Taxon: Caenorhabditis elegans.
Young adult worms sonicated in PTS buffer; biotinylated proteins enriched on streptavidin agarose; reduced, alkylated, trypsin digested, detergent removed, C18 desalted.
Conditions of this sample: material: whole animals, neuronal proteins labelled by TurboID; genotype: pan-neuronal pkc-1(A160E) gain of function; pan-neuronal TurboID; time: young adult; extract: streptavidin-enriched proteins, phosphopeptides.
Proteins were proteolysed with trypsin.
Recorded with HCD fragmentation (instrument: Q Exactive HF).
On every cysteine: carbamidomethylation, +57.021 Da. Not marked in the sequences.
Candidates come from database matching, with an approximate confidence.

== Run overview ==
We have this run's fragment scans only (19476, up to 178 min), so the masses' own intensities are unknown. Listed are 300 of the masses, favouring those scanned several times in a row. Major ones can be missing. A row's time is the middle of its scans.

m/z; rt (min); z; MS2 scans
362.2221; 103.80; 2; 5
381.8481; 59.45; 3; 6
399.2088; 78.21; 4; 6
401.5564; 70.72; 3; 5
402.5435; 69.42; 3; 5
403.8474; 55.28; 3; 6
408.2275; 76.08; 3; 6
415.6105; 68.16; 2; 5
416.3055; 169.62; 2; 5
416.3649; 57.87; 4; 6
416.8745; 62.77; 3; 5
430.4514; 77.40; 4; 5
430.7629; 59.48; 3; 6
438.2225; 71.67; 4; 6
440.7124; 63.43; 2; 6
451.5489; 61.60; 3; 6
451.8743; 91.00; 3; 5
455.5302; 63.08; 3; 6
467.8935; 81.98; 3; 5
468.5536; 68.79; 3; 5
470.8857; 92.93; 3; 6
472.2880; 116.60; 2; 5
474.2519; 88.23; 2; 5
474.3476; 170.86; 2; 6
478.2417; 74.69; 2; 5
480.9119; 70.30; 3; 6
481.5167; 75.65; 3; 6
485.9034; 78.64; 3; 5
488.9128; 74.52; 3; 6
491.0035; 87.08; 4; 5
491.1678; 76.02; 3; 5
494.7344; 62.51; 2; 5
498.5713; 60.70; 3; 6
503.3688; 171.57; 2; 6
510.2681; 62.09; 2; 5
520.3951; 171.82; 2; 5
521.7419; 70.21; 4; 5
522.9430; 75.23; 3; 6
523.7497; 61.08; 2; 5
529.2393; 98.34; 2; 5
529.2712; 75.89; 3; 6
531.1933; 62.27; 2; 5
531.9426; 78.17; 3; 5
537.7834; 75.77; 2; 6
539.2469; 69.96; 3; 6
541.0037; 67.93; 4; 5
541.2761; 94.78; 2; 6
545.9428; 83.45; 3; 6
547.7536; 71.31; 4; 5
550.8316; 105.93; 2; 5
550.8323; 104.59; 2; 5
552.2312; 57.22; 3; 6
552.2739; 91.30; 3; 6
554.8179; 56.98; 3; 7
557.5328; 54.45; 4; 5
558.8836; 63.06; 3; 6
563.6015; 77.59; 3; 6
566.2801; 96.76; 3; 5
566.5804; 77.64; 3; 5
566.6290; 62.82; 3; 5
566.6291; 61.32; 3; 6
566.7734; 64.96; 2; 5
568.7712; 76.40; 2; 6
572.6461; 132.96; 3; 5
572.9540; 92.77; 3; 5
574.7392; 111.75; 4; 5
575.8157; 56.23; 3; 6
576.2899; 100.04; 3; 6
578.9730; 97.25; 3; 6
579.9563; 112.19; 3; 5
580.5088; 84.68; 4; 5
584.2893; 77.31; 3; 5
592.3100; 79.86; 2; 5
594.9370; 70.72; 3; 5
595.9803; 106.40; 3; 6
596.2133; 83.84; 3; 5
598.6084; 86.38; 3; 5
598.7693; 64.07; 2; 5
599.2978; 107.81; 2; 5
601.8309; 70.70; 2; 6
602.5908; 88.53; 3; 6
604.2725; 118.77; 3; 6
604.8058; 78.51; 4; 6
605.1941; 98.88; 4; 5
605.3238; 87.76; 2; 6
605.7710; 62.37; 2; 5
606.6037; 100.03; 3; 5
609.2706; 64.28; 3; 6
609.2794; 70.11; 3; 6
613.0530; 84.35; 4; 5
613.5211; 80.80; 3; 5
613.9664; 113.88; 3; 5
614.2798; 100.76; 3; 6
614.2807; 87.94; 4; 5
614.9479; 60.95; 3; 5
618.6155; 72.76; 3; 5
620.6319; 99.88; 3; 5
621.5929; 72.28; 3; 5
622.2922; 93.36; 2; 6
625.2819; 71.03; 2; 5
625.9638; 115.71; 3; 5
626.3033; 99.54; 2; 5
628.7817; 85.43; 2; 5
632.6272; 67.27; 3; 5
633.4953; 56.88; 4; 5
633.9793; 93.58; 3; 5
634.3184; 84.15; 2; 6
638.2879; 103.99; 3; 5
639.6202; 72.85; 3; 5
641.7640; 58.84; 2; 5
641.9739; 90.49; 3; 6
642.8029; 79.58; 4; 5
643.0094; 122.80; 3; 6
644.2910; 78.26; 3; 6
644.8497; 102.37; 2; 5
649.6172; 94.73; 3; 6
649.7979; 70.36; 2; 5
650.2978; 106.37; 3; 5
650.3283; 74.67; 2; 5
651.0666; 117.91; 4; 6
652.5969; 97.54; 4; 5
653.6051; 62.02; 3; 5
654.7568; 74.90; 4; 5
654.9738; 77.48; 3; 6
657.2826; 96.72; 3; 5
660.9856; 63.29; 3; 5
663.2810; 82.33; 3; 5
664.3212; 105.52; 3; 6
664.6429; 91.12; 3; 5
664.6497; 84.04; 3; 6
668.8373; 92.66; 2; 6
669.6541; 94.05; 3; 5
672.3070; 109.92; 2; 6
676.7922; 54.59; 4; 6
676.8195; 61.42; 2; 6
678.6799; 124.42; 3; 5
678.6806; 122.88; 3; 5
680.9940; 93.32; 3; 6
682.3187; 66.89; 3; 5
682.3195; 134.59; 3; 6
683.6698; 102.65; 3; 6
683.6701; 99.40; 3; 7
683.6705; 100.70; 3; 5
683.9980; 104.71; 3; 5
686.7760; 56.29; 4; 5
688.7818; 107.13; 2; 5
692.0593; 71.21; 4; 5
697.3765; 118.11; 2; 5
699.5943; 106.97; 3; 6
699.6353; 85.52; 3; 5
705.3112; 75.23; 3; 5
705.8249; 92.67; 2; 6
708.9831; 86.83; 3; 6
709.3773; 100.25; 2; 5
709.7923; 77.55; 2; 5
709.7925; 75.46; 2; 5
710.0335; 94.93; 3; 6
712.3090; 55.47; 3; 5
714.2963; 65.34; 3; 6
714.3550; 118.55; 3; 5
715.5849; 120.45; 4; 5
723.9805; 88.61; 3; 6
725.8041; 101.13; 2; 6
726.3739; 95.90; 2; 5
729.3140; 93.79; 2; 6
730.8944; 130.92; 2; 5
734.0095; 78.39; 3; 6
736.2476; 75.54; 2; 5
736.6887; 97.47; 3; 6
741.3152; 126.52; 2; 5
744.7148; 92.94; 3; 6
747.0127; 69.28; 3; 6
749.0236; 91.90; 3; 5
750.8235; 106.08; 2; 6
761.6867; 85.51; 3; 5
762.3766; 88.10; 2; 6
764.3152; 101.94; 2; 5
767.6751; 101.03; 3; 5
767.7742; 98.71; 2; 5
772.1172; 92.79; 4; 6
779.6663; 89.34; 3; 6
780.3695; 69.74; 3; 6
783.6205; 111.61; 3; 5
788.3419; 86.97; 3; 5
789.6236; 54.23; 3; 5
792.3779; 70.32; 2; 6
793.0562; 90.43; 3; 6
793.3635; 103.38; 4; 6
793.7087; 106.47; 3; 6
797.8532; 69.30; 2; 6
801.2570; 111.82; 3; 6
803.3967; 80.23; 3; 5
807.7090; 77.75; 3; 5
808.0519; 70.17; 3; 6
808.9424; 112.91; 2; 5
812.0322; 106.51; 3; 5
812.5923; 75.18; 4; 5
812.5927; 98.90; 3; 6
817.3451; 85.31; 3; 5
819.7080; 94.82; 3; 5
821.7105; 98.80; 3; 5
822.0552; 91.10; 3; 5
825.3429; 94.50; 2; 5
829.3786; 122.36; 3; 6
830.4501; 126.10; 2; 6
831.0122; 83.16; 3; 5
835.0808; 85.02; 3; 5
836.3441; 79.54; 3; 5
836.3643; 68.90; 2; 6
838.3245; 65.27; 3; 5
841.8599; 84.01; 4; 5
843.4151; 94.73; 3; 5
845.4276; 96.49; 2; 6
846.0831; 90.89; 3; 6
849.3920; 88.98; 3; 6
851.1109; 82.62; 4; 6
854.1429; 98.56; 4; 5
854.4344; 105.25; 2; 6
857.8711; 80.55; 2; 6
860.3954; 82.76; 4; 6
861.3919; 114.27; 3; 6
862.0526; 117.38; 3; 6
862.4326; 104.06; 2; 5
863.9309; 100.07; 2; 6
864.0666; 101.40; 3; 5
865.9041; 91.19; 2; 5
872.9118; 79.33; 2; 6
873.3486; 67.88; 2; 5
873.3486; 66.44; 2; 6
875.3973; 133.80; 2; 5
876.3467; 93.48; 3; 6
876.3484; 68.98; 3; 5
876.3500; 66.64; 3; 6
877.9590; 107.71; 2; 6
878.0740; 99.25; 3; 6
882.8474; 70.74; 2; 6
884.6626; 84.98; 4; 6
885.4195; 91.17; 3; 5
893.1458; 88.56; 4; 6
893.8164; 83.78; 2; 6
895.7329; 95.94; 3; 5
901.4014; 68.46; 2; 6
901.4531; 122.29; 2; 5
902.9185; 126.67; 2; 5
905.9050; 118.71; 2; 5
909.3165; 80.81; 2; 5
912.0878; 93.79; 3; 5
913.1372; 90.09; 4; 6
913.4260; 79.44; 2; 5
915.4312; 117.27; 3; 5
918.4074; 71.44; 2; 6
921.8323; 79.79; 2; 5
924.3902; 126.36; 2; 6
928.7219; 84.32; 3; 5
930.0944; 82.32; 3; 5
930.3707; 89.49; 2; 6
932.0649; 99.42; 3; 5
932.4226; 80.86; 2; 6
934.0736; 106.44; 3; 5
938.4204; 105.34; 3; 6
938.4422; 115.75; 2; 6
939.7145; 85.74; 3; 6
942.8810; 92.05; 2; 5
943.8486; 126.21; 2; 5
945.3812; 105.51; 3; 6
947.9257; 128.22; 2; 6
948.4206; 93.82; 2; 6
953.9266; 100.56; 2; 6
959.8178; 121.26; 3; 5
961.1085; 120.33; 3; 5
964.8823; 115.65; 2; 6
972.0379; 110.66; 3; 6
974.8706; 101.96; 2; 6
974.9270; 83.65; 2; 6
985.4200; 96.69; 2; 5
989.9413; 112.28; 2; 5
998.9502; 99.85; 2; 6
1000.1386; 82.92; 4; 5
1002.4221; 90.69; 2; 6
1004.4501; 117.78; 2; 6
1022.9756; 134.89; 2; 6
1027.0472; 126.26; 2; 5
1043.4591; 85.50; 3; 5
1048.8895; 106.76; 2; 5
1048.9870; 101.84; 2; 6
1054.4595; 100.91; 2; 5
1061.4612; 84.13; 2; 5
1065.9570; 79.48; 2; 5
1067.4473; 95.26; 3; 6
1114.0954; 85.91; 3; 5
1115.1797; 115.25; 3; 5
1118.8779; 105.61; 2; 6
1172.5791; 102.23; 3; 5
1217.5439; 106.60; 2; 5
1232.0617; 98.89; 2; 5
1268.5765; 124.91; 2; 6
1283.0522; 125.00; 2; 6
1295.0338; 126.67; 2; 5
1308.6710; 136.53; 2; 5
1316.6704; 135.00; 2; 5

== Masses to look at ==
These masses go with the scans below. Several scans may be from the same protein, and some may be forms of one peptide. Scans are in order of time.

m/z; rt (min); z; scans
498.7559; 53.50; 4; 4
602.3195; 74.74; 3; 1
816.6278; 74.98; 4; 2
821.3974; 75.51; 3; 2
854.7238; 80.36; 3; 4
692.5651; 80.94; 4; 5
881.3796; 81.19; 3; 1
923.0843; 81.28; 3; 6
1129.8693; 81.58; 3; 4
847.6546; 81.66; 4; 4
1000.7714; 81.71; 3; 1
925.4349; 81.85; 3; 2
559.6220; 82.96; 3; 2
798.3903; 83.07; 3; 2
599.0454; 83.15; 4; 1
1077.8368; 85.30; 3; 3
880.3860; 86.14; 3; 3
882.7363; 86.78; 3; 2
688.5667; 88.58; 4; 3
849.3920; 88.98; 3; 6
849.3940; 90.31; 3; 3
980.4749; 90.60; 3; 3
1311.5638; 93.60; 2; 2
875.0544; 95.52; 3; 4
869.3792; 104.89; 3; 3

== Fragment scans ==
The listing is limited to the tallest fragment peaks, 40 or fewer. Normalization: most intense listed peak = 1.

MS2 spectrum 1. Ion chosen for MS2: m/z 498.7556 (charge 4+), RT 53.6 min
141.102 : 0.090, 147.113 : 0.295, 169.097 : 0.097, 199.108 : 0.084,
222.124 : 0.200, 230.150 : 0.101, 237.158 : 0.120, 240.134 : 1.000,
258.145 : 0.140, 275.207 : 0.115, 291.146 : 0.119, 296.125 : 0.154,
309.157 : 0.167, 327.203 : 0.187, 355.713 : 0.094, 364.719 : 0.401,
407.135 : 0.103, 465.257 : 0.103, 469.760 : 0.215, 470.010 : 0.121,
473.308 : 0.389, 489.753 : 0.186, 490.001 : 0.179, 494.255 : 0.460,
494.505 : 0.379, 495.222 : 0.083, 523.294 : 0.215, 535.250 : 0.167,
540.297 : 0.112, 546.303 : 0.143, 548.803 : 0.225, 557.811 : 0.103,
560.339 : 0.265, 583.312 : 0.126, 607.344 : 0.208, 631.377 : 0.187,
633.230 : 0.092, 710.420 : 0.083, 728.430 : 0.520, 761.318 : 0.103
Marked peaks:
147.113: y1
169.097: b3-H2O²⁺
199.108: int PT
230.150: a2
237.158: y4²⁺
240.134: b2-H2O
258.145: b2
275.207: y2
327.203: a3
473.308: y4
494.255: p-H2O⁴⁺
494.505: p-NH3⁴⁺
560.339: y5
Candidate sequences:
- KEPSTSVKPVS(+79.97)DPSPTKK | very low
- KEPSTSVKPVSDPS(+79.97)PTKK | very low
- KEPSTS(+79.97)VKPVSDPSPTKK | very low
- KEPS(+79.97)TSVKPVSDPSPTKK | very low
From: Titin-like (CELE_F35A5.1, Q20007), if the peptide is right

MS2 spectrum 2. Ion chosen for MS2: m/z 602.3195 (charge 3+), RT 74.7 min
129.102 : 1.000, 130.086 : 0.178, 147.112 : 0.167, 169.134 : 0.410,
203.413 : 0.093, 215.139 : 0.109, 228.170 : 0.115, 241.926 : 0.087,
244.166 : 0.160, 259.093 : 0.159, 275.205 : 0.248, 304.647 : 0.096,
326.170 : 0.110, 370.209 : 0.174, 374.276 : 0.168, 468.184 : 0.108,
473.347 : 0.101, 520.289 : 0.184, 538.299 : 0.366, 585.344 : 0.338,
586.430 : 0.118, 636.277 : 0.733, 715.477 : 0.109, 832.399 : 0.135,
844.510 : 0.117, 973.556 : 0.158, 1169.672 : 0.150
Marked peaks:
129.102: y1-H2O
130.086: y1-NH3
147.112: y1
228.170: int VK
259.093: int EE
275.205: y2
326.170: int PVE
370.209: b4-H3PO4
374.276: y3
468.184: b4
473.347: y4
538.299: b6-H3PO4
585.344: y10²⁺
586.430: y5
636.277: b6
715.477: y6
832.399: b8
844.510: y7
973.556: y8
1169.672: y10
Candidate sequences:
- KAST(+79.97)PAPVEEEIVVKK | low
- KAS(+79.97)TPAPVEEEIVVKK | very low
From: Nucleolar protein 16 (CELE_F49E2.5, A0A4V0IKJ7)

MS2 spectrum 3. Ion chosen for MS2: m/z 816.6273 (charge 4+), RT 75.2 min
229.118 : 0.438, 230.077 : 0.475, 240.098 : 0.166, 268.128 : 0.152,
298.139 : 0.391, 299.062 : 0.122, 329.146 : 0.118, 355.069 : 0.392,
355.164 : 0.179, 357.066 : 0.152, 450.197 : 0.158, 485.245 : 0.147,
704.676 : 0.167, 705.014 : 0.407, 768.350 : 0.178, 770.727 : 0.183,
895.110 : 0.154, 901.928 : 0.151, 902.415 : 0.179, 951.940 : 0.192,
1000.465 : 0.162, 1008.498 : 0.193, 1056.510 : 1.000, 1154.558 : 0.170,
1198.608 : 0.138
Marked peaks:
229.118: b2
298.139: b3-H2O
485.245: y8²⁺
704.676: y18³⁺
705.014: y18³⁺ 13C
901.928: y15²⁺
1056.510: y18²⁺
1154.558: y20²⁺
Candidate sequences:
- EVSTSPSTS(+79.97)PVPIVHTQQHSDHNSQNLEK | very low
- EVSTS(+79.97)PSTSPVPIVHTQQHSDHNSQNLEK | very low
- EVSTSPS(+79.97)TSPVPIVHTQQHSDHNSQNLEK | very low
- EVS(+79.97)TSPSTSPVPIVHTQQHSDHNSQNLEK | very low
From: FERM domain-containing protein (frm-4, Q95Q79), if the peptide is right

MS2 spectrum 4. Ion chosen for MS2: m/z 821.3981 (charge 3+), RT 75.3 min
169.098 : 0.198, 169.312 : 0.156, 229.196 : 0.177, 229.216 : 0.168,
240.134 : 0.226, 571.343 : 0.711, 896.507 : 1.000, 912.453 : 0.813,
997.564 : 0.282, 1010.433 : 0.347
Marked peaks:
169.098: int PA
240.134: int PAA
571.343: y5
896.507: y8
912.453: b8-H3PO4
997.564: y9
1010.433: b8
Candidate sequences:
- RKSES(+79.97)ENVPAASETPVEPVVEK | very low
- RKS(+79.97)ESENVPAASETPVEPVVEK | very low
From: a variant or close relative of Nucleolar protein 16 (CELE_F49E2.5, A0A4V0IKJ7), if the peptide is right

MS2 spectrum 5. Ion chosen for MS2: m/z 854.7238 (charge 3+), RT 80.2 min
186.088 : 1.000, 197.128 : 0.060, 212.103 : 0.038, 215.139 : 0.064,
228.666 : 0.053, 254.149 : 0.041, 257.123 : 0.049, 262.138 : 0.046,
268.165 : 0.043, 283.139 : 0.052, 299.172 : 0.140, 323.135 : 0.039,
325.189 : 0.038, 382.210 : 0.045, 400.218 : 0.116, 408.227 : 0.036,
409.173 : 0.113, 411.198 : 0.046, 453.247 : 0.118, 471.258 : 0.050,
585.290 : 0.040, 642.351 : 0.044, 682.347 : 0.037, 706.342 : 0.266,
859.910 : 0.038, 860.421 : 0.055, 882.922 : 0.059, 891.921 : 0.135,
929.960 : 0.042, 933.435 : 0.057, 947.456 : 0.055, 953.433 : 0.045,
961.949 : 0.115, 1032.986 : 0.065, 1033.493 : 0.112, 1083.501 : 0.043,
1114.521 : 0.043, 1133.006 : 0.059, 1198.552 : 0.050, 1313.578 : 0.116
Marked peaks:
186.088: b2
197.128: int IT-H2O
212.103: int GPG
215.139: int IT
262.138: y2
299.172: b3
382.210: b4-H2O
400.218: b4
409.173: y3
453.247: b5-H2O
471.258: b5
585.290: int PTGTLN(+0.98)
682.347: b8-H3PO4
706.342: y6
882.922: y18-H2O²⁺
891.921: y18²⁺
933.435: y19-H3PO4²⁺
947.456: y9
961.949: y20-H3PO4²⁺
1032.986: y22-H3PO4²⁺
1033.493: y22-H3PO4²⁺ 13C
1083.501: y23-H3PO4²⁺
1198.552: y12
1313.578: y13
Candidate sequences:
- GQITAAGT(+79.97)PTGTLN(+0.98)GHGPGSPSIM(+15.99)DK | high
From: FERM domain-containing protein (frm-4, Q95Q79)

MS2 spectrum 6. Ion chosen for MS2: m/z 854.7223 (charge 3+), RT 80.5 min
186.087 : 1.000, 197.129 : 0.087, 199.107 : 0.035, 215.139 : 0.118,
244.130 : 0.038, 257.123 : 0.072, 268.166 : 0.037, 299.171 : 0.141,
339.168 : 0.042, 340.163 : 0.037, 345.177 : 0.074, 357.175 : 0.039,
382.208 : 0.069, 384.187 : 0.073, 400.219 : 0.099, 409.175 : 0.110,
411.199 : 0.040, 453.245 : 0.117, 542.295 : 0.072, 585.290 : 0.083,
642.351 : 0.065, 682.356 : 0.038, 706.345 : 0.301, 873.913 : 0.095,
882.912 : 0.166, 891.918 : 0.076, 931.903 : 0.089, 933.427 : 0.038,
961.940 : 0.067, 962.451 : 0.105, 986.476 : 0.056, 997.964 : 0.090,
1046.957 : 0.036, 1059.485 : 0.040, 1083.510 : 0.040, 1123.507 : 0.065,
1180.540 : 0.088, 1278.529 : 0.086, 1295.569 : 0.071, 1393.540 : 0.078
The same precursor as scan 5 and at about the same time. A modification may sit on another residue here, which would move the fragments between the two sites. The peaks in common include that scan's b2, b3, b4, y3 and y6.
Marked peaks:
186.087: b2
197.129: int IT-H2O
199.107: int TP
215.139: int IT
244.130: y2-H2O
299.171: b3
345.177: y3-CH4SO
357.175: int GTPT
382.208: b4-H2O
400.219: b4
409.175: y3
453.245: b5-H2O
542.295: b6
585.290: int PTGTLN(+0.98)
682.356: b8-H2O
706.345: y6
882.912: y18-H3PO4²⁺
931.903: y18²⁺
1083.510: y23-H3PO4²⁺
1180.540: y12-H3PO4
1278.529: y12
1295.569: y13-H3PO4
1393.540: y13
Candidate sequences:
- GQITAAGTPTGTLN(+0.98)GHGPGS(+79.97)PSIM(+15.99)DK | high
From: FERM domain-containing protein (frm-4, Q95Q79)

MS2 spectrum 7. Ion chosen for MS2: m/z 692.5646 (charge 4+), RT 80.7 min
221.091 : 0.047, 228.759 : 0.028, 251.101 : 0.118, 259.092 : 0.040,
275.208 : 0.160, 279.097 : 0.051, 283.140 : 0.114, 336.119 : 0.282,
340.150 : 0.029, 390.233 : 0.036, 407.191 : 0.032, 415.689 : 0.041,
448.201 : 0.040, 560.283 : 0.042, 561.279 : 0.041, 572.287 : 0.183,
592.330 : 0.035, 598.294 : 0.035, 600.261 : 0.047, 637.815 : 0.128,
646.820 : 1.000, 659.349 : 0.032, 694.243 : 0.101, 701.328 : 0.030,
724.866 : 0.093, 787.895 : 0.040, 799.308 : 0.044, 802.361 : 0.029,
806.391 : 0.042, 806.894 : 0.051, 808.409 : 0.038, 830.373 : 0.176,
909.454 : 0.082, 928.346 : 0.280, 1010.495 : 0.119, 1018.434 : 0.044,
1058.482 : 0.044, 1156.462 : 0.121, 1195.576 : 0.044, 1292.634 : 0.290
Marked peaks:
221.091: int YG
251.101: int DY-CO
259.092: int EE
275.208: y2
279.097: int DY
283.140: int PGQ
336.119: int DYG
390.233: y3
415.689: b7-H3PO4²⁺
572.287: b5-H3PO4
592.330: y5
598.294: y11²⁺
600.261: int PGQTTD
637.815: y12-H2O²⁺
646.820: y12²⁺
701.328: b6-H3PO4
724.866: y14²⁺
799.308: b6
806.391: y15²⁺
806.894: y15²⁺ 13C
808.409: y7
830.373: b7-H3PO4
909.454: y8
928.346: b7
1010.495: y9
1058.482: b9-H3PO4
1156.462: b9
1195.576: y11
1292.634: y12
Candidate sequences:
- KQM(+15.99)S(+79.97)VEELDYGVPGQTTDTTTDKK | very high
From: Nucleolar protein 16 (CELE_F49E2.5, A0A4V0IKJ7)

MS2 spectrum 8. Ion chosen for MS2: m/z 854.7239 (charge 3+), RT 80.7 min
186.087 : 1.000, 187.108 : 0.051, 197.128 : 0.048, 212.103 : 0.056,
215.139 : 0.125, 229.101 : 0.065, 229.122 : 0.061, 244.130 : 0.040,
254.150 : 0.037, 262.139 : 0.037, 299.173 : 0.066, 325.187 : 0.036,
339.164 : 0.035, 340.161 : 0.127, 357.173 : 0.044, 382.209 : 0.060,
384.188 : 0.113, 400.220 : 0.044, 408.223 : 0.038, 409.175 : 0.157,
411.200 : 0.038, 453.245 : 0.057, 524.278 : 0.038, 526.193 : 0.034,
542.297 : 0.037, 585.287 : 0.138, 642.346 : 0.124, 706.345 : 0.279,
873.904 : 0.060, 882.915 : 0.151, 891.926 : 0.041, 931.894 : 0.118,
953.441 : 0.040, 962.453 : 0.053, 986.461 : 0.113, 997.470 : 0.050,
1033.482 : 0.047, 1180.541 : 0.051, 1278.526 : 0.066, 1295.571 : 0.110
The same precursor as scan 5. A modification may sit on another residue here, which would move the fragments between the two sites. The peaks in common include scan 5's b2, b3, b4, y2, y3 and y6.
Marked peaks:
186.087: b2
197.128: int IT-H2O
212.103: int GPG
215.139: int IT
244.130: y2-H2O
262.139: y2
299.173: b3
382.209: b4-H2O
400.220: b4
409.175: y3
453.245: b5-H2O
524.278: b6-H2O
542.297: b6
585.287: int PTGTLN(+0.98)
642.346: y6-CH4SO
706.345: y6
882.915: y18-H3PO4²⁺
931.894: y18²⁺
986.461: y10-H3PO4
997.470: y21-H3PO4²⁺
1180.541: y12-H3PO4
1278.526: y12
1295.571: y13-H3PO4
Candidate sequences:
- GQITAAGTPTGTLN(+0.98)GHGPGS(+79.97)PSIM(+15.99)DK | high
From: FERM domain-containing protein (frm-4, Q95Q79)

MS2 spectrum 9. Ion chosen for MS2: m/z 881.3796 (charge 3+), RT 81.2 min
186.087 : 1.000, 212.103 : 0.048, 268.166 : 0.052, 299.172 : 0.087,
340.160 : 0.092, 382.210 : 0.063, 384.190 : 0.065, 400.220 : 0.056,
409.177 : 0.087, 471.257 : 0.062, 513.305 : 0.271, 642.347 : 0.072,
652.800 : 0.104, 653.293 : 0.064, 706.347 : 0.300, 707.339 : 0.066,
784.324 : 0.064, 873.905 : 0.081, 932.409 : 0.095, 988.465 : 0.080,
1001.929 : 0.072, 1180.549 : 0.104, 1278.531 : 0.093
Compared with scan 8, this peptide measures about 79.97 Da heavier. The peaks in common include scan 8's b2, b3, b4, y3, y6 and y12.
Marked peaks:
186.087: b2
212.103: int GPG
299.172: b3
382.210: b4-H2O
400.220: b4
409.177: y3
471.257: b5
642.347: y6-CH4SO
706.347: y6
1001.929: y20-H3PO4²⁺
1180.549: y12-H3PO4
1278.531: y12
Candidate sequences:
- GQITAAGT(+79.97)PTGTLN(+0.98)GHGPGS(+79.97)PSIM(+15.99)DK | low
- GQITAAGT(+79.97)PTGTLNGHGPGS(+79.97)PSIM(+15.99)DK selected as M+1 | very low
From: FERM domain-containing protein (frm-4, Q95Q79), if the peptide is right

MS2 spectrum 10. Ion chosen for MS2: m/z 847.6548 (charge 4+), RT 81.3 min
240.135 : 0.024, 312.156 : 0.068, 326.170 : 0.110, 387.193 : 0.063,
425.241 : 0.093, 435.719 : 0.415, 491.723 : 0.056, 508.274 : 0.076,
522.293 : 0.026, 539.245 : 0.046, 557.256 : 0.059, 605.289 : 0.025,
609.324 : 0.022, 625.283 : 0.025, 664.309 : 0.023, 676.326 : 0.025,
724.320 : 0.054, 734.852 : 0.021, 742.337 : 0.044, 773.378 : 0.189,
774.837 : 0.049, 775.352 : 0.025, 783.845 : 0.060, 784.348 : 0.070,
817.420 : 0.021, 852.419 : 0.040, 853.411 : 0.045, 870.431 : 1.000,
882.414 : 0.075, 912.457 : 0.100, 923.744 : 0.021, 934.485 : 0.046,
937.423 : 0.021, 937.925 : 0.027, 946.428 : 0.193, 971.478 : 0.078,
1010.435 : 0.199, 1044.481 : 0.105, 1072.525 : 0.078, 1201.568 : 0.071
Marked peaks:
240.135: int PAA
326.170: int PVE
387.193: y7²⁺
425.241: int VEPV
435.719: y8²⁺
522.293: int PVEPV
557.256: int PAASET
605.289: y5
625.283: b11²⁺
676.326: y6
724.320: b13-H2O²⁺
734.852: b14-H3PO4²⁺
773.378: y7
774.837: b14-H2O²⁺
783.845: b14²⁺
784.348: b14²⁺ 13C
852.419: y8-H2O
853.411: y8-NH3
870.431: y8
912.457: b8-H3PO4
937.423: b17-H2O²⁺
937.925: b17-H2O²⁺ 13C
946.428: b17²⁺
971.478: y9
1010.435: b8
1044.481: b19²⁺
1072.525: y10
1201.568: y11
Candidate sequences:
- RKSES(+79.97)ENVPAASETPVEPVVETTPPASENQK | low
- RKS(+79.97)ESENVPAASETPVEPVVETTPPASENQK | low
From: Nucleolar protein 16 (CELE_F49E2.5, A0A4V0IKJ7)

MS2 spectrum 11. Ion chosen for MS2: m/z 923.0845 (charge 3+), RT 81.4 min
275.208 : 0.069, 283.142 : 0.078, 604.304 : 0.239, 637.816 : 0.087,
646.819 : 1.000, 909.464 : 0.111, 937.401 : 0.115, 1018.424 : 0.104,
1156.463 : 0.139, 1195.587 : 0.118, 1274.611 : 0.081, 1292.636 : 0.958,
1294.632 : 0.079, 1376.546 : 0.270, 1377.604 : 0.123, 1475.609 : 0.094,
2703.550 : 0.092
Same neutral mass as scan 7, at another charge. Shared peaks include that scan's b9, y2, y8, y11, y12 and y12²⁺.
Marked peaks:
275.208: y2
283.142: int PGQ
637.816: y12-H2O²⁺
646.819: y12²⁺
909.464: y8
1156.463: b9
1195.587: y11
1274.611: y12-H2O
1292.636: y12
1376.546: b11
1475.609: b12
Candidate sequences:
- KQM(+15.99)S(+79.97)VEELDYGVPGQTTDTTTDKK | high
From: Nucleolar protein 16 (CELE_F49E2.5, A0A4V0IKJ7)

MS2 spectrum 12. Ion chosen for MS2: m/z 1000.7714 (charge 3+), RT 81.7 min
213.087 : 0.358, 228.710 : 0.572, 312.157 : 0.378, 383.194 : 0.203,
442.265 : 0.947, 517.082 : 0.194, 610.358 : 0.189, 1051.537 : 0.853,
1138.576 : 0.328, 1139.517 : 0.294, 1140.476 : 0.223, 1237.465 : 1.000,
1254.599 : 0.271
Marked peaks:
213.087: int PD
312.157: int PDV
383.194: int PDVA
442.265: y4
610.358: y6
1051.537: y10
1138.576: y11
1237.465: b10
Candidate sequences:
- KPQES(+79.97)DDDLEPDVAQDSPENTPAPPTK | low
From: Chromo domain-containing protein (cec-2, O44139), if the peptide is right

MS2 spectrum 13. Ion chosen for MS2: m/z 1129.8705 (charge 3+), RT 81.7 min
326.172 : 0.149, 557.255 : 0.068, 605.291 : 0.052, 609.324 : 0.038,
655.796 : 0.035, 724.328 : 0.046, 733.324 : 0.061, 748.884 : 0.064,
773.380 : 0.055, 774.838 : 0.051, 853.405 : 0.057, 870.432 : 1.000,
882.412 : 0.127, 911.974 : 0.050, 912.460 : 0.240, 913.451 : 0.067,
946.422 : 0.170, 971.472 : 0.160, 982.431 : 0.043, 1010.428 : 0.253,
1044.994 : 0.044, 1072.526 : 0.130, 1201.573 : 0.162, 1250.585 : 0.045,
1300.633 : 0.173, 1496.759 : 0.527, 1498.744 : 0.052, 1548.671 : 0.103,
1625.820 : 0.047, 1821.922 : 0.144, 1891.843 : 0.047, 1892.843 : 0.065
Marked peaks:
326.172: int PVE
557.255: int PAASET
605.291: y5
733.324: b13²⁺
748.884: y14²⁺
773.380: y7
774.838: b14-H2O²⁺
853.405: y8-NH3
870.432: y8
912.460: b8-H3PO4
946.422: b17²⁺
971.472: y9
982.431: a8
1010.428: b8
1072.526: y10
1201.573: y11
1250.585: b23-H2O²⁺
1300.633: y12
1496.759: y14
1548.671: b14-H2O
1625.820: y15
1821.922: y17
1891.843: b17
1892.843: b17 13C
Candidate sequences:
- RKS(+79.97)ESENVPAASETPVEPVVETTPPASENQK | low
- RKSES(+79.97)ENVPAASETPVEPVVETTPPASENQK | low
From: Nucleolar protein 16 (CELE_F49E2.5, A0A4V0IKJ7)

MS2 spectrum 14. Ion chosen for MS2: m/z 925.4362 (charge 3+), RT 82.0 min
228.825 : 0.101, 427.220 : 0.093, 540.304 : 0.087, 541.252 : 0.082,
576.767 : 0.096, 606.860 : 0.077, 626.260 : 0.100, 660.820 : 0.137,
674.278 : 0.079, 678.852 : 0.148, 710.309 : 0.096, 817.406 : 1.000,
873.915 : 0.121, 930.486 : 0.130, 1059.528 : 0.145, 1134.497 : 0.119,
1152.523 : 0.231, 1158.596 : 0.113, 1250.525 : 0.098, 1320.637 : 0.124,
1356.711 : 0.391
Marked peaks:
427.220: int PTVE
540.304: int PTVEI
541.252: b11-H3PO4²⁺
576.767: b12-H3PO4²⁺
660.820: b14-H3PO4²⁺
674.278: b13²⁺
678.852: y13²⁺
817.406: y8
873.915: b18-H3PO4²⁺
930.486: y9
1059.528: y10
1152.523: b12-H3PO4
1158.596: y11
1356.711: y13
Candidate sequences:
- KGSGIS(+79.97)ESHDTAPAPTVEIPQTTEGGK | very low
- KGSGISES(+79.97)HDTAPAPTVEIPQTTEGGK | very low
- KGS(+79.97)GISESHDTAPAPTVEIPQTTEGGK | very low
- KGSGISESHDT(+79.97)APAPTVEIPQTTEGGK | very low
From: Nucleolar protein 16 (CELE_F49E2.5, A0A4V0IKJ7)

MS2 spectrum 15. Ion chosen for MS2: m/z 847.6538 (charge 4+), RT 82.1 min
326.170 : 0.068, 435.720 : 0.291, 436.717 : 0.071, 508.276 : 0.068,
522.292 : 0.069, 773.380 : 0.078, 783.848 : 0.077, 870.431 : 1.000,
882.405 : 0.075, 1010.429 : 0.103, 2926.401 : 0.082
Marked peaks:
326.170: int PVE
435.720: y8²⁺
522.292: int PVEPV
773.380: y7
783.848: b14²⁺
870.431: y8
1010.429: b8
Candidate sequences:
- RKSES(+79.97)ENVPAASETPVEPVVETTPPASENQK | very low
- RKS(+79.97)ESENVPAASETPVEPVVETTPPASENQK | very low
From: Nucleolar protein 16 (CELE_F49E2.5, A0A4V0IKJ7), if the peptide is right

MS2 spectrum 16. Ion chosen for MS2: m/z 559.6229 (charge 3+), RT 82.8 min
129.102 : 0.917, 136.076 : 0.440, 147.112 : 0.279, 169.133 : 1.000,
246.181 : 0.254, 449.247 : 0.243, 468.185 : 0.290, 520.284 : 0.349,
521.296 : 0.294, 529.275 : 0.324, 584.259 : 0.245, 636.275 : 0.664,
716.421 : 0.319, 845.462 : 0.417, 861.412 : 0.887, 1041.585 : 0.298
Marked peaks:
129.102: y1-H2O
147.112: y1
246.181: y2
468.185: b4
521.296: y9²⁺
584.259: int PVEEE
636.275: b6
716.421: y6
845.462: y7
1041.585: y9
Candidate sequences:
- KAST(+79.97)PAPVEEEIVVK | low
- KAS(+79.97)TPAPVEEEIVVK | very low
From: Nucleolar protein 16 (CELE_F49E2.5, A0A4V0IKJ7)

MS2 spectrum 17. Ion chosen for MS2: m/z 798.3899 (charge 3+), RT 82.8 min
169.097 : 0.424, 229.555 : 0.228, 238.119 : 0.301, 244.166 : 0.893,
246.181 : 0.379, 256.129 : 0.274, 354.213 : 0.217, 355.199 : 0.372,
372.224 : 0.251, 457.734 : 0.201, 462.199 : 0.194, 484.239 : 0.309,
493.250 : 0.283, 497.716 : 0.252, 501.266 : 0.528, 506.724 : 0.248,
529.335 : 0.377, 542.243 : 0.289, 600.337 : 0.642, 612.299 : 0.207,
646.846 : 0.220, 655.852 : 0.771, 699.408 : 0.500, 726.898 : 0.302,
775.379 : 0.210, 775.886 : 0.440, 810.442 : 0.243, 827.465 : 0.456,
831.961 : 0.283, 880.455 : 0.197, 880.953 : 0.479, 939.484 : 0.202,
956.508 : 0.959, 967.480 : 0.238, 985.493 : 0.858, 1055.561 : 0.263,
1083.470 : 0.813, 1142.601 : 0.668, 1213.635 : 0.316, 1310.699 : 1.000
Marked peaks:
169.097: int AP
238.119: int PAS-H2O
244.166: y2
256.129: int PAS
354.213: y3-H2O
355.199: y3-NH3
372.224: y3
457.734: b9-H3PO4²⁺
462.199: b8-H2O²⁺
484.239: y4-NH3
493.250: b10-H3PO4²⁺
497.716: b9-H2O²⁺
501.266: y4
506.724: b9²⁺
542.243: b10²⁺
600.337: y5
612.299: int PASVEQ
646.846: y12-H2O²⁺
655.852: y12²⁺
699.408: y6
726.898: y14²⁺
810.442: y7-NH3
827.465: y7
939.484: y8-NH3
956.508: y8
985.493: b10-H3PO4
1055.561: y9
1083.470: b10
1142.601: y10
1213.635: y11
1310.699: y12
Candidate sequences:
- KKSES(+79.97)EATAAPASVEQVVEQPK | moderate
- KKSESEAT(+79.97)AAPASVEQVVEQPK | very low
From: Nucleolar protein 16 (CELE_F49E2.5, A0A4V0IKJ7)

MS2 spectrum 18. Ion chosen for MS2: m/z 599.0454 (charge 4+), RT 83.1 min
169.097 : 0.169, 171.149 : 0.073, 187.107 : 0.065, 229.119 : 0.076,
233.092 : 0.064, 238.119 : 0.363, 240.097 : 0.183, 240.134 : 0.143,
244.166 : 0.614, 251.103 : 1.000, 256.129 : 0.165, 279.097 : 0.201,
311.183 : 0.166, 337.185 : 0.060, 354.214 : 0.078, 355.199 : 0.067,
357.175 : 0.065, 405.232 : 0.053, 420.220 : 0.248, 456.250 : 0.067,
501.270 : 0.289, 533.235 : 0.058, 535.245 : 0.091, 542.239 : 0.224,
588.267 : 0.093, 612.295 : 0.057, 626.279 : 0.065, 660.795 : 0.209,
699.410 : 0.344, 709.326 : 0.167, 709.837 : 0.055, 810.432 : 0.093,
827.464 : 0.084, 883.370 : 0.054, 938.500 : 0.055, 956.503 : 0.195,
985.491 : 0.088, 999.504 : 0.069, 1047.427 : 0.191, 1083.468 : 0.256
Marked peaks:
169.097: int AP
187.107: int SV
229.119: int VE
238.119: int PAS-H2O
240.134: int AAP
244.166: y2
256.129: int PAS
354.214: y3-H2O
355.199: y3-NH3
357.175: int VEQ
405.232: y7-H2O²⁺
456.250: b4-NH3
501.270: y4
533.235: b10-H2O²⁺
542.239: b10²⁺
612.295: int PASVEQ
626.279: b12²⁺
660.795: b13-H2O²⁺
699.410: y6
810.432: y7-NH3
827.464: y7
938.500: y8-H2O
956.503: y8
985.491: b10-H3PO4
1083.468: b10
Candidate sequences:
- KKSES(+79.97)EATAAPASVEQVVEQPK | low
- KKSESEAT(+79.97)AAPASVEQVVEQPK | very low
- KKS(+79.97)ESEATAAPASVEQVVEQPK | very low
From: Nucleolar protein 16 (CELE_F49E2.5, A0A4V0IKJ7)

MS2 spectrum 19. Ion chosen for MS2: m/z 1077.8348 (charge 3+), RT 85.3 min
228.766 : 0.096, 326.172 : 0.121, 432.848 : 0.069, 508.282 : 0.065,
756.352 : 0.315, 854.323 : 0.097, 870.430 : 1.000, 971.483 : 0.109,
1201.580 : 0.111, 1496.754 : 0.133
Marked peaks:
326.172: int PVE
756.352: b7-H3PO4
854.323: b7
870.430: y8
971.483: y9
1201.580: y11
1496.754: y14
Candidate sequences:
- KSES(+79.97)ENVPAASETPVEPVVETTPPASENQK | very low
- KS(+79.97)ESENVPAASETPVEPVVETTPPASENQK | very low
From: Nucleolar protein 16 (CELE_F49E2.5, A0A4V0IKJ7), if the peptide is right

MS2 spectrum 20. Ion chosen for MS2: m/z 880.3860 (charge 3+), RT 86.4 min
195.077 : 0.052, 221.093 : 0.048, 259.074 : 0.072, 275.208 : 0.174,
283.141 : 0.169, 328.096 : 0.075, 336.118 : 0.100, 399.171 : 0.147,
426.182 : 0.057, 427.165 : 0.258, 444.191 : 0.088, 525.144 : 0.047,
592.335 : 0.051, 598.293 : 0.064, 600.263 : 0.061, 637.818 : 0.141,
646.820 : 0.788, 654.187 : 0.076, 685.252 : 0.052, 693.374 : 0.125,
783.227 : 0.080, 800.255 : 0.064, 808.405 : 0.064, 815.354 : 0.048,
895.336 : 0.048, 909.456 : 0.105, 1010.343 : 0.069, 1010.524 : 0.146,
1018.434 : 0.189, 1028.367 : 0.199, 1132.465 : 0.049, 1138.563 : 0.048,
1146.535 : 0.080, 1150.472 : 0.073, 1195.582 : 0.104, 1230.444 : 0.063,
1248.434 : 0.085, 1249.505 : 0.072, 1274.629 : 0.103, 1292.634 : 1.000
Relative to scan 7, the neutral mass is about 128.09 Da lighter. The peaks in common include scan 7's y2, y5, y7, y8, y11, y11²⁺, y12 and y12²⁺. Shifted by that mass: scan 7's b7 to 800.255 (b6 here), b9 to 1028.367 (b8 here).
Marked peaks:
221.093: int YG
259.074: b2-NH3
275.208: y2
283.141: int PGQ
336.118: int DYG
444.191: b4-H3PO4
525.144: b4-NH3
592.335: y5
598.293: y11²⁺
600.263: int PGQTTD
637.818: y12-H2O²⁺
646.820: y12²⁺
654.187: b5-NH3
693.374: y6
783.227: b6-NH3
800.255: b6
808.405: y7
815.354: b7-H3PO4
895.336: b7-H2O
909.456: y8
1028.367: b8
1138.563: y10
1150.472: b10-H3PO4
1195.582: y11
1230.444: b10-H2O
1274.629: y12-H2O
1292.634: y12
Candidate sequences:
- QM(+15.99)S(+79.97)VEELDYGVPGQTTDTTTDKK | very high
From: Nucleolar protein 16 (CELE_F49E2.5, A0A4V0IKJ7)

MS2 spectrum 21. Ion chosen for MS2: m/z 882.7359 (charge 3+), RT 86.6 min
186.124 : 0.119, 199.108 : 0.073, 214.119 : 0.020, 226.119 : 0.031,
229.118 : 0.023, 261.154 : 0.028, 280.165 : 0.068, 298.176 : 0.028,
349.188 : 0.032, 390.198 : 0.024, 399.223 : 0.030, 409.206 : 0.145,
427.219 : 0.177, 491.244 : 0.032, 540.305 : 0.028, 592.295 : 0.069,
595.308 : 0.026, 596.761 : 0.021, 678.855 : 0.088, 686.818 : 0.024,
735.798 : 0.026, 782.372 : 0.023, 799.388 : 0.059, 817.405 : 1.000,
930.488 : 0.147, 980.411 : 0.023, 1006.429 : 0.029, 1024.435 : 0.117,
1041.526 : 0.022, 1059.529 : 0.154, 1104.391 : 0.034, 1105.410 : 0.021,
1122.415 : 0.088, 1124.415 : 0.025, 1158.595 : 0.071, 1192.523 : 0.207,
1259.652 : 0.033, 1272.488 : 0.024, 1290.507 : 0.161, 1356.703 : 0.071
Marked peaks:
186.124: y2-H2O
199.108: int PT
226.119: int PQ
229.118: int VE
261.154: y3
280.165: int PTV-H2O
298.176: int PTV
390.198: y4
409.206: y8²⁺
427.219: int PTVE
491.244: y5
540.305: int PTVEI
592.295: y6
595.308: int PAPTVE
596.761: b13-H3PO4²⁺
678.855: y13²⁺
735.798: b15-H2O²⁺
799.388: y8-H2O
817.405: y8
930.488: y9
1024.435: b11-H3PO4
1041.526: y10-H2O
1059.529: y10
1104.391: b11-H2O
1122.415: b11
1158.595: y11
1192.523: b13-H3PO4
1259.652: y12
1272.488: b13-H2O
1290.507: b13
1356.703: y13
Candidate sequences:
- GSGIS(+79.97)ESHDTAPAPTVEIPQTTEGGK | very low
- GSGISES(+79.97)HDTAPAPTVEIPQTTEGGK | very low
- GS(+79.97)GISESHDTAPAPTVEIPQTTEGGK | very low
- GSGISESHDT(+79.97)APAPTVEIPQTTEGGK | very low
From: Nucleolar protein 16 (CELE_F49E2.5, A0A4V0IKJ7)

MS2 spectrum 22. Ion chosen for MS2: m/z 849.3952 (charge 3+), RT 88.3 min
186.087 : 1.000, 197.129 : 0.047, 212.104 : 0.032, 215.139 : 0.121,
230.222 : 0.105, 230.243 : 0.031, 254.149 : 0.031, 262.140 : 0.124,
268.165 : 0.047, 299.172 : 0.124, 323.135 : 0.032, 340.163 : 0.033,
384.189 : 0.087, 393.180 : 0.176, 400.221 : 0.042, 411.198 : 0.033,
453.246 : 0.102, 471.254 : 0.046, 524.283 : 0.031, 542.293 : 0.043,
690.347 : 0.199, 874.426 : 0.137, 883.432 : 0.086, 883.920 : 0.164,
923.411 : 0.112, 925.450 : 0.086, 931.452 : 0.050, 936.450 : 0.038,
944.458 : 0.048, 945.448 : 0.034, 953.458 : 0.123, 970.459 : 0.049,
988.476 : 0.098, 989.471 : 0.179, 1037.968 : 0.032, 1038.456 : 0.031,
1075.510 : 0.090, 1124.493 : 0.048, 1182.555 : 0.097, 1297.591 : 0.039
Marked peaks:
186.087: b2
197.129: int IT-H2O
212.104: int GPG
215.139: int IT
262.140: y2
299.172: b3
393.180: y3
400.221: b4
453.246: b5-H2O
471.254: b5
524.283: b6-H2O
542.293: b6
690.347: y6
874.426: y18-H3PO4²⁺
923.411: y18²⁺
931.452: y9
953.458: y20-H3PO4²⁺
970.459: y10-H2O
988.476: y10
989.471: y10 13C
1037.968: y21²⁺
1182.555: y12
Candidate sequences:
- GQITAAGTPTGT(+79.97)LNGHGPGSPSIMDK selected as M+1 | very low
- GQITAAGTPT(+79.97)GTLN(+0.98)GHGPGSPSIMDK | very low
- GQITAAGTPT(+79.97)GTLNGHGPGSPSIMDK selected as M+1 | very low
- GQITAAGT(+79.97)PTGTLNGHGPGSPSIMDK selected as M+1 | very low
From: FERM domain-containing protein (frm-4, Q95Q79)

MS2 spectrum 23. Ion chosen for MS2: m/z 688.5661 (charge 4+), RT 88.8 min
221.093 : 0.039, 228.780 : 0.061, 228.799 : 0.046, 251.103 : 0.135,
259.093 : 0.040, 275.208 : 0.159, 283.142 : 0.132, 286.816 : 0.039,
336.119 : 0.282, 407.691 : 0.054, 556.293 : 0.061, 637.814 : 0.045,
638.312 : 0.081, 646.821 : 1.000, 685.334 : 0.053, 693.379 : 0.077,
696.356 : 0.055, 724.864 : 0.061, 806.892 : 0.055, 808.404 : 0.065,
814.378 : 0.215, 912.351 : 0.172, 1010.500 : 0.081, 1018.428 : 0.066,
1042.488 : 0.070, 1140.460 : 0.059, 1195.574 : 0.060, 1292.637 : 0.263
Relative to scan 7, the neutral mass is about 15.99 Da lighter. Recurring here: that scan's y2, y7, y9, y11, y12, y12²⁺ and y14²⁺. Shifted by that mass: scan 7's b7 to 912.351, b9 to 1140.460.
Marked peaks:
221.093: int YG
259.093: int EE
275.208: y2
283.142: int PGQ
336.119: int DYG
407.691: b7-H3PO4²⁺
556.293: b5-H3PO4
637.814: y12-H2O²⁺
638.312: y12-NH3²⁺
646.821: y12²⁺
685.334: b6-H3PO4
693.379: y6
696.356: y13²⁺
724.864: y14²⁺
808.404: y7
814.378: b7-H3PO4
912.351: b7
1010.500: y9
1042.488: b9-H3PO4
1140.460: b9
1195.574: y11
1292.637: y12
Candidate sequences:
- KQMS(+79.97)VEELDYGVPGQTTDTTTDKK | very high
From: Nucleolar protein 16 (CELE_F49E2.5, A0A4V0IKJ7)

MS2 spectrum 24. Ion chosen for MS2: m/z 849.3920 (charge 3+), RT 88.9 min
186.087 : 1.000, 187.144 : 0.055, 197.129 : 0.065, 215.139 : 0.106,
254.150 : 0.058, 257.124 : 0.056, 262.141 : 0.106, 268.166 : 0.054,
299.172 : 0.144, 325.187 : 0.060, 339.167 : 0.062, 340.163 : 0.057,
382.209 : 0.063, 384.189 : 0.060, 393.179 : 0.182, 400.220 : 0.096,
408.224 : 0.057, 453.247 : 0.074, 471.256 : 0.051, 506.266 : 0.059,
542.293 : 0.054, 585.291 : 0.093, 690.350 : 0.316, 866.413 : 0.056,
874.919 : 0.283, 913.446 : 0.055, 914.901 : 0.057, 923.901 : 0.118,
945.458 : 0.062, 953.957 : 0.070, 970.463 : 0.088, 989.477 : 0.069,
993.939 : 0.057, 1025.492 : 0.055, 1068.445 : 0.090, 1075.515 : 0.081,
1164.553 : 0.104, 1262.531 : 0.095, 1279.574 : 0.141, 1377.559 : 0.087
Compared with scan 6, the neutral mass is about 15.99 Da lighter. The peaks in common include that scan's b2, b3, b4 and b6. Shifted by that mass, divided by the ion's charge: that scan's y3 to 393.179, y6 to 690.350, y12 to 1262.531, y13 to 1377.559, y18²⁺ to 923.901.
Marked peaks:
186.087: b2
187.144: int IT-CO
197.129: int IT-H2O
215.139: int IT
262.141: y2
299.172: b3
382.209: b4-H2O
393.179: y3
400.220: b4
453.247: b5-H2O
471.256: b5
506.266: y4
542.293: b6
585.291: int PTGTLN(+0.98)
690.350: y6
874.919: y18-H3PO4²⁺
913.446: y9-H3PO4
914.901: y18-H2O²⁺
923.901: y18²⁺
953.957: y20-H3PO4²⁺
970.463: y10-H3PO4
989.477: y21-H3PO4²⁺
993.939: y20-H2O²⁺
1068.445: y10
1075.515: y23-H3PO4²⁺
1164.553: y12-H3PO4
1262.531: y12
1279.574: y13-H3PO4
1377.559: y13
Candidate sequences:
- GQITAAGTPTGTLN(+0.98)GHGPGS(+79.97)PSIMDK | high
From: FERM domain-containing protein (frm-4, Q95Q79)

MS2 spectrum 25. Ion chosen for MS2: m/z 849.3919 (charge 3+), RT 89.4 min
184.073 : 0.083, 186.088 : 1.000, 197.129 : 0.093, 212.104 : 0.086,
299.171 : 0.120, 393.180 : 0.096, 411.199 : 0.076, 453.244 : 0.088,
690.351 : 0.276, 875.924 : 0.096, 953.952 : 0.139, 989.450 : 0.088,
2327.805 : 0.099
Marked peaks:
186.088: b2
212.104: int GPG
299.171: b3
393.180: y3
453.244: b5-H2O
690.351: y6
Candidate sequences:
- GQITAAGTPTGTLNGHGPGS(+79.97)PSIMDK selected as M+1 | very low
- GQITAAGT(+79.97)PTGTLNGHGPGSPSIMDK selected as M+1 | very low
From: FERM domain-containing protein (frm-4, Q95Q79), if the peptide is right

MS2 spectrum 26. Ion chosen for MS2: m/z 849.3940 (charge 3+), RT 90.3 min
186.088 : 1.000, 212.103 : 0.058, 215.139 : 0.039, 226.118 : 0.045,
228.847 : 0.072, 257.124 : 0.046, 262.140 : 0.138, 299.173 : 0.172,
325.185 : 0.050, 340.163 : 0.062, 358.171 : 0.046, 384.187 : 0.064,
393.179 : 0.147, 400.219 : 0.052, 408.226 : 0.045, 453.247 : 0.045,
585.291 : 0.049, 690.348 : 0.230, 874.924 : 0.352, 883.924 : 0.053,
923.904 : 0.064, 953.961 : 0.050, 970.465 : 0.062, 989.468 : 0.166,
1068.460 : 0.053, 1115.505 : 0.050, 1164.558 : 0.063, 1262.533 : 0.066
The same precursor as scan 24. The peaks in common include scan 24's b3, b4, y2, y3, y6, y10, y12 and y18²⁺.
Marked peaks:
186.088: b2
212.103: int GPG
215.139: int IT
262.140: y2
299.173: b3
393.179: y3
400.219: b4
453.247: b5-H2O
585.291: int PTGTLN(+0.98)
690.348: y6
874.924: y18-H3PO4²⁺
923.904: y18²⁺
953.961: y20-H3PO4²⁺
970.465: y10-H3PO4
989.468: y21-H3PO4²⁺
1068.460: y10
1115.505: y23-H2O²⁺
1164.558: y12-H3PO4
1262.533: y12
Candidate sequences:
- GQITAAGTPTGTLN(+0.98)GHGPGS(+79.97)PSIMDK | high
From: FERM domain-containing protein (frm-4, Q95Q79)

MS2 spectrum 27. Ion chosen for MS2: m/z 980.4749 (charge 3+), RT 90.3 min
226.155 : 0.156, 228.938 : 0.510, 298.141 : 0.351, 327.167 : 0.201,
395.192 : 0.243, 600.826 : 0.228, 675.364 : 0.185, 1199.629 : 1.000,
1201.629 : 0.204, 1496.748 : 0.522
Marked peaks:
226.155: int PK
298.141: int APE
327.167: b4
395.192: int PAPE
675.364: y6
1199.629: y11
1496.748: y14
Candidate sequences:
- SAAPAPEPKT(+79.97)PTNTPAEPAEQVQEITGK | very low
- SAAPAPEPKTPTNT(+79.97)PAEPAEQVQEITGK | very low
- SAAPAPEPKTPT(+79.97)NTPAEPAEQVQEITGK | very low
From: Nucleolar protein 16 (CELE_F49E2.5, A0A4V0IKJ7), if the peptide is right

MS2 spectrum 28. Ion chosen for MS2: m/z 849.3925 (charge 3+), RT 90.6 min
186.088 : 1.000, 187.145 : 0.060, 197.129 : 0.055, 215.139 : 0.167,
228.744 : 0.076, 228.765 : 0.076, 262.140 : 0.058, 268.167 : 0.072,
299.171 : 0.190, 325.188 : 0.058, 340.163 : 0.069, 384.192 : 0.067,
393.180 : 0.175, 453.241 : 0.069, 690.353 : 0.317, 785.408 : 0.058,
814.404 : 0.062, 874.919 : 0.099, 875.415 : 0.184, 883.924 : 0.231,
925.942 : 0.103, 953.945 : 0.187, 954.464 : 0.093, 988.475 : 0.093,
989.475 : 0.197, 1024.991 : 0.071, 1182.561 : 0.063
Same precursor as scan 24, but 2 min later. A modification may sit on another residue here, which would move the fragments between the two sites. The peaks in common include that scan's b2, b3, y2, y3 and y6.
Marked peaks:
186.088: b2
187.145: int TL-CO
197.129: int TL-H2O
215.139: int TL
262.140: y2
299.171: b3
393.180: y3
453.241: b5-H3PO4
690.353: y6
874.919: y18-H2O²⁺
875.415: y18-NH3²⁺
883.924: y18²⁺
925.942: y19-NH3²⁺
953.945: y20-H2O²⁺
988.475: y10
989.475: y21-H2O²⁺
1024.991: y22-H2O²⁺
1182.561: y12
Candidate sequences:
- GQIT(+79.97)AAGTPTGTLN(+0.98)GHGPGSPSIMDK | moderate
- GQITAAGT(+79.97)PTGTLNGHGPGSPSIMDK selected as M+1 | very low
From: FERM domain-containing protein (frm-4, Q95Q79), if the peptide is right

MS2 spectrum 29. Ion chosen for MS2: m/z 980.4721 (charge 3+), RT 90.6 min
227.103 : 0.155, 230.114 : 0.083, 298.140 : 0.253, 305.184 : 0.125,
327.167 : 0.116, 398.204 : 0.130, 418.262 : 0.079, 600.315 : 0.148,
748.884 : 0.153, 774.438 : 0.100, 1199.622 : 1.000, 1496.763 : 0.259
Marked peaks:
227.103: int PE
230.114: b3
298.140: int APE
305.184: y3
327.167: b4
398.204: b5
418.262: y4
600.315: y11²⁺
748.884: y14²⁺
774.438: y7
1199.622: y11
1496.763: y14
Candidate sequences:
- SAAPAPEPKT(+79.97)PTNTPAEPAEQVQEITGK | low
- SAAPAPEPKTPTNT(+79.97)PAEPAEQVQEITGK | very low
- SAAPAPEPKTPT(+79.97)NTPAEPAEQVQEITGK | very low
From: Nucleolar protein 16 (CELE_F49E2.5, A0A4V0IKJ7)

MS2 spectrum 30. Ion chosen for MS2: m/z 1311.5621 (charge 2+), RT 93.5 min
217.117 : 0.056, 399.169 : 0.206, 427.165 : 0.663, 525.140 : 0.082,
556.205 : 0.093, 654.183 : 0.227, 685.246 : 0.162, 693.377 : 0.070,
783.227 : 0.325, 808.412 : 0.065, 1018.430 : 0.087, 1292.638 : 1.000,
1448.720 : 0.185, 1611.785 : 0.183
Relative to scan 20, the neutral mass is about 17.03 Da lighter. Recurring here: scan 20's y6 and y12. Shifted by that mass: that scan's b6 to 783.227.
Marked peaks:
427.165: b4-H3PO4
525.140: b4
556.205: b5-H3PO4
654.183: b5
685.246: b6-H3PO4
693.377: y6
783.227: b6
1292.638: y12
1448.720: y14
1611.785: y15
Candidate sequences:
- (-17.03)-QM(+15.99)S(+79.97)VEELDYGVPGQTTDTTTDKK | high
From: Nucleolar protein 16 (CELE_F49E2.5, A0A4V0IKJ7)

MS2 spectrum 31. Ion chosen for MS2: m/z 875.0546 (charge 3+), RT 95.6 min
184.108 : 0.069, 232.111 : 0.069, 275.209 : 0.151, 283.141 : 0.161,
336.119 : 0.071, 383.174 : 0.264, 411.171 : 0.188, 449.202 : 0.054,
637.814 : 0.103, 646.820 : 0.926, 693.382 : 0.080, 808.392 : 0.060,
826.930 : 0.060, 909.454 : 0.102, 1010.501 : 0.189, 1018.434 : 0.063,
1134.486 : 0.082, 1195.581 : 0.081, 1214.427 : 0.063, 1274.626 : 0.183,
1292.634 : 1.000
Compared with scan 20, this peptide measures about 15.99 Da lighter. Recurring here: scan 20's y2, y6, y8, y11, y12 and y12²⁺.
Marked peaks:
232.111: a2
275.209: y2
283.141: int PGQ
336.119: int DYG
449.202: int LDYG
637.814: y12-H2O²⁺
646.820: y12²⁺
693.382: y6
909.454: y8
1010.501: y9
1134.486: b10-H3PO4
1195.581: y11
1274.626: y12-H2O
1292.634: y12
Candidate sequences:
- QMS(+79.97)VEELDYGVPGQTTDTTTDKK | moderate
- QMSVEELDY(+79.97)GVPGQTTDTTTDKK | very low
From: Nucleolar protein 16 (CELE_F49E2.5, A0A4V0IKJ7)

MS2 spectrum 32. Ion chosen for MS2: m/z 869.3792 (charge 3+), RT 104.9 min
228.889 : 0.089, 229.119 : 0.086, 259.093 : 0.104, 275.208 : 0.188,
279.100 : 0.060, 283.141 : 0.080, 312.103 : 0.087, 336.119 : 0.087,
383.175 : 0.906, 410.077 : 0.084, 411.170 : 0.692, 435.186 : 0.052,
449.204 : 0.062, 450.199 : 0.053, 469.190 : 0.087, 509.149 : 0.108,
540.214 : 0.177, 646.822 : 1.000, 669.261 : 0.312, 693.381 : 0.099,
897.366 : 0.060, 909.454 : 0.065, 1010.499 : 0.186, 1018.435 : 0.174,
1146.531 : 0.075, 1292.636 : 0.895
Compared with scan 30, the neutral mass is about 15.99 Da lighter. Recurring here: that scan's y6 and y12. Moved by the same mass: scan 30's b4 to 509.149.
Marked peaks:
229.119: int VE
259.093: int EE
275.208: y2
279.100: int DY
283.141: int PGQ
312.103: b3-H3PO4
336.119: int DYG
410.077: b3
411.170: b4-H3PO4
435.186: int DYGV
449.204: int LDYG
509.149: b4
540.214: b5-H3PO4
646.822: y12²⁺
669.261: b6-H3PO4
693.381: y6
897.366: b8-H3PO4
909.454: y8
1010.499: y9
1292.636: y12
Candidate sequences:
- (-17.03)-QMS(+79.97)VEELDYGVPGQTTDTTTDKK | high
From: Nucleolar protein 16 (CELE_F49E2.5, A0A4V0IKJ7)

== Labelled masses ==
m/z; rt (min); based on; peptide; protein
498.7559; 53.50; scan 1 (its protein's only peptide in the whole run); KEPSTSVKPVS(+79.97)DPSPTKK (only a guess); Titin-like (Q20007), if the peptide is right (rests on one peptide)
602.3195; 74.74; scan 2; KAST(+79.97)PAPVEEEIVVKK (site uncertain); Nucleolar protein 16 (A0A4V0IKJ7)
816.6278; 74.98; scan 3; EVSTSPSTS(+79.97)PVPIVHTQQHSDHNSQNLEK (only a guess); frm-4, if the peptide is right
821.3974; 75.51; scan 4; RKSES(+79.97)ENVPAASETPVEPVVEK (only a guess); a variant or close relative of Nucleolar protein 16 (A0A4V0IKJ7), if the peptide is right
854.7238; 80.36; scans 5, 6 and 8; GQITAAGTPTGTLN(+0.98)GHGPGS(+79.97)PSIM(+15.99)DK; frm-4
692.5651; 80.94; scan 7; KQM(+15.99)S(+79.97)VEELDYGVPGQTTDTTTDKK; Nucleolar protein 16 (A0A4V0IKJ7)
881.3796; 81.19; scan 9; GQITAAGT(+79.97)PTGTLN(+0.98)GHGPGS(+79.97)PSIM(+15.99)DK (uncertain); frm-4, if the peptide is right
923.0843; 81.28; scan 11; KQM(+15.99)S(+79.97)VEELDYGVPGQTTDTTTDKK; Nucleolar protein 16 (A0A4V0IKJ7)
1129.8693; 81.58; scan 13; RKS(+79.97)ESENVPAASETPVEPVVETTPPASENQK (site uncertain); Nucleolar protein 16 (A0A4V0IKJ7)
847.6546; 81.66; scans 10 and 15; RKSES(+79.97)ENVPAASETPVEPVVETTPPASENQK (site uncertain); Nucleolar protein 16 (A0A4V0IKJ7)
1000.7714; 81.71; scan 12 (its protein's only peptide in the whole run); KPQES(+79.97)DDDLEPDVAQDSPENTPAPPTK (uncertain); cec-2, if the peptide is right (rests on one peptide)
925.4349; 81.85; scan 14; KGSGIS(+79.97)ESHDTAPAPTVEIPQTTEGGK (site uncertain); Nucleolar protein 16 (A0A4V0IKJ7)
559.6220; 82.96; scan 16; KAST(+79.97)PAPVEEEIVVK (site uncertain); Nucleolar protein 16 (A0A4V0IKJ7)
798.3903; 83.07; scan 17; KKSES(+79.97)EATAAPASVEQVVEQPK (site uncertain); Nucleolar protein 16 (A0A4V0IKJ7)
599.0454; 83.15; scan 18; KKSES(+79.97)EATAAPASVEQVVEQPK (site uncertain); Nucleolar protein 16 (A0A4V0IKJ7)
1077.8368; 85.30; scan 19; KSES(+79.97)ENVPAASETPVEPVVETTPPASENQK (only a guess); Nucleolar protein 16 (A0A4V0IKJ7), if the peptide is right
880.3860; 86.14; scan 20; QM(+15.99)S(+79.97)VEELDYGVPGQTTDTTTDKK; Nucleolar protein 16 (A0A4V0IKJ7)
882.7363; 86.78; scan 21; GSGIS(+79.97)ESHDTAPAPTVEIPQTTEGGK (site uncertain); Nucleolar protein 16 (A0A4V0IKJ7)
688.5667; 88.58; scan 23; KQMS(+79.97)VEELDYGVPGQTTDTTTDKK; Nucleolar protein 16 (A0A4V0IKJ7)
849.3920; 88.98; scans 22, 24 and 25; GQITAAGTPTGTLN(+0.98)GHGPGS(+79.97)PSIMDK; frm-4
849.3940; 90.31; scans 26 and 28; GQITAAGTPTGTLN(+0.98)GHGPGS(+79.97)PSIMDK; frm-4
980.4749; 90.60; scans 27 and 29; SAAPAPEPKT(+79.97)PTNTPAEPAEQVQEITGK (site uncertain); Nucleolar protein 16 (A0A4V0IKJ7)
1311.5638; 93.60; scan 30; (-17.03)-QM(+15.99)S(+79.97)VEELDYGVPGQTTDTTTDKK; Nucleolar protein 16 (A0A4V0IKJ7)
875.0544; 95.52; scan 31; QMS(+79.97)VEELDYGVPGQTTDTTTDKK (site uncertain); Nucleolar protein 16 (A0A4V0IKJ7)
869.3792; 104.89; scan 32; (-17.03)-QMS(+79.97)VEELDYGVPGQTTDTTTDKK; Nucleolar protein 16 (A0A4V0IKJ7)

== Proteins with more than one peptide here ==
- Scans 2, 7, 10, 11, 13, 14, 16, 17, 18, 20, 21, 23, 29, 30, 31 and 32: 9 peptides of Nucleolar protein 16 (CELE_F49E2.5, A0A4V0IKJ7). These scans cover residues 166-181, 187-214, 221-242, 264-294, 1013-1039 and 1059-1082 of its 1316 residues. Scans 4, 15, 19 and 27 may belong here too.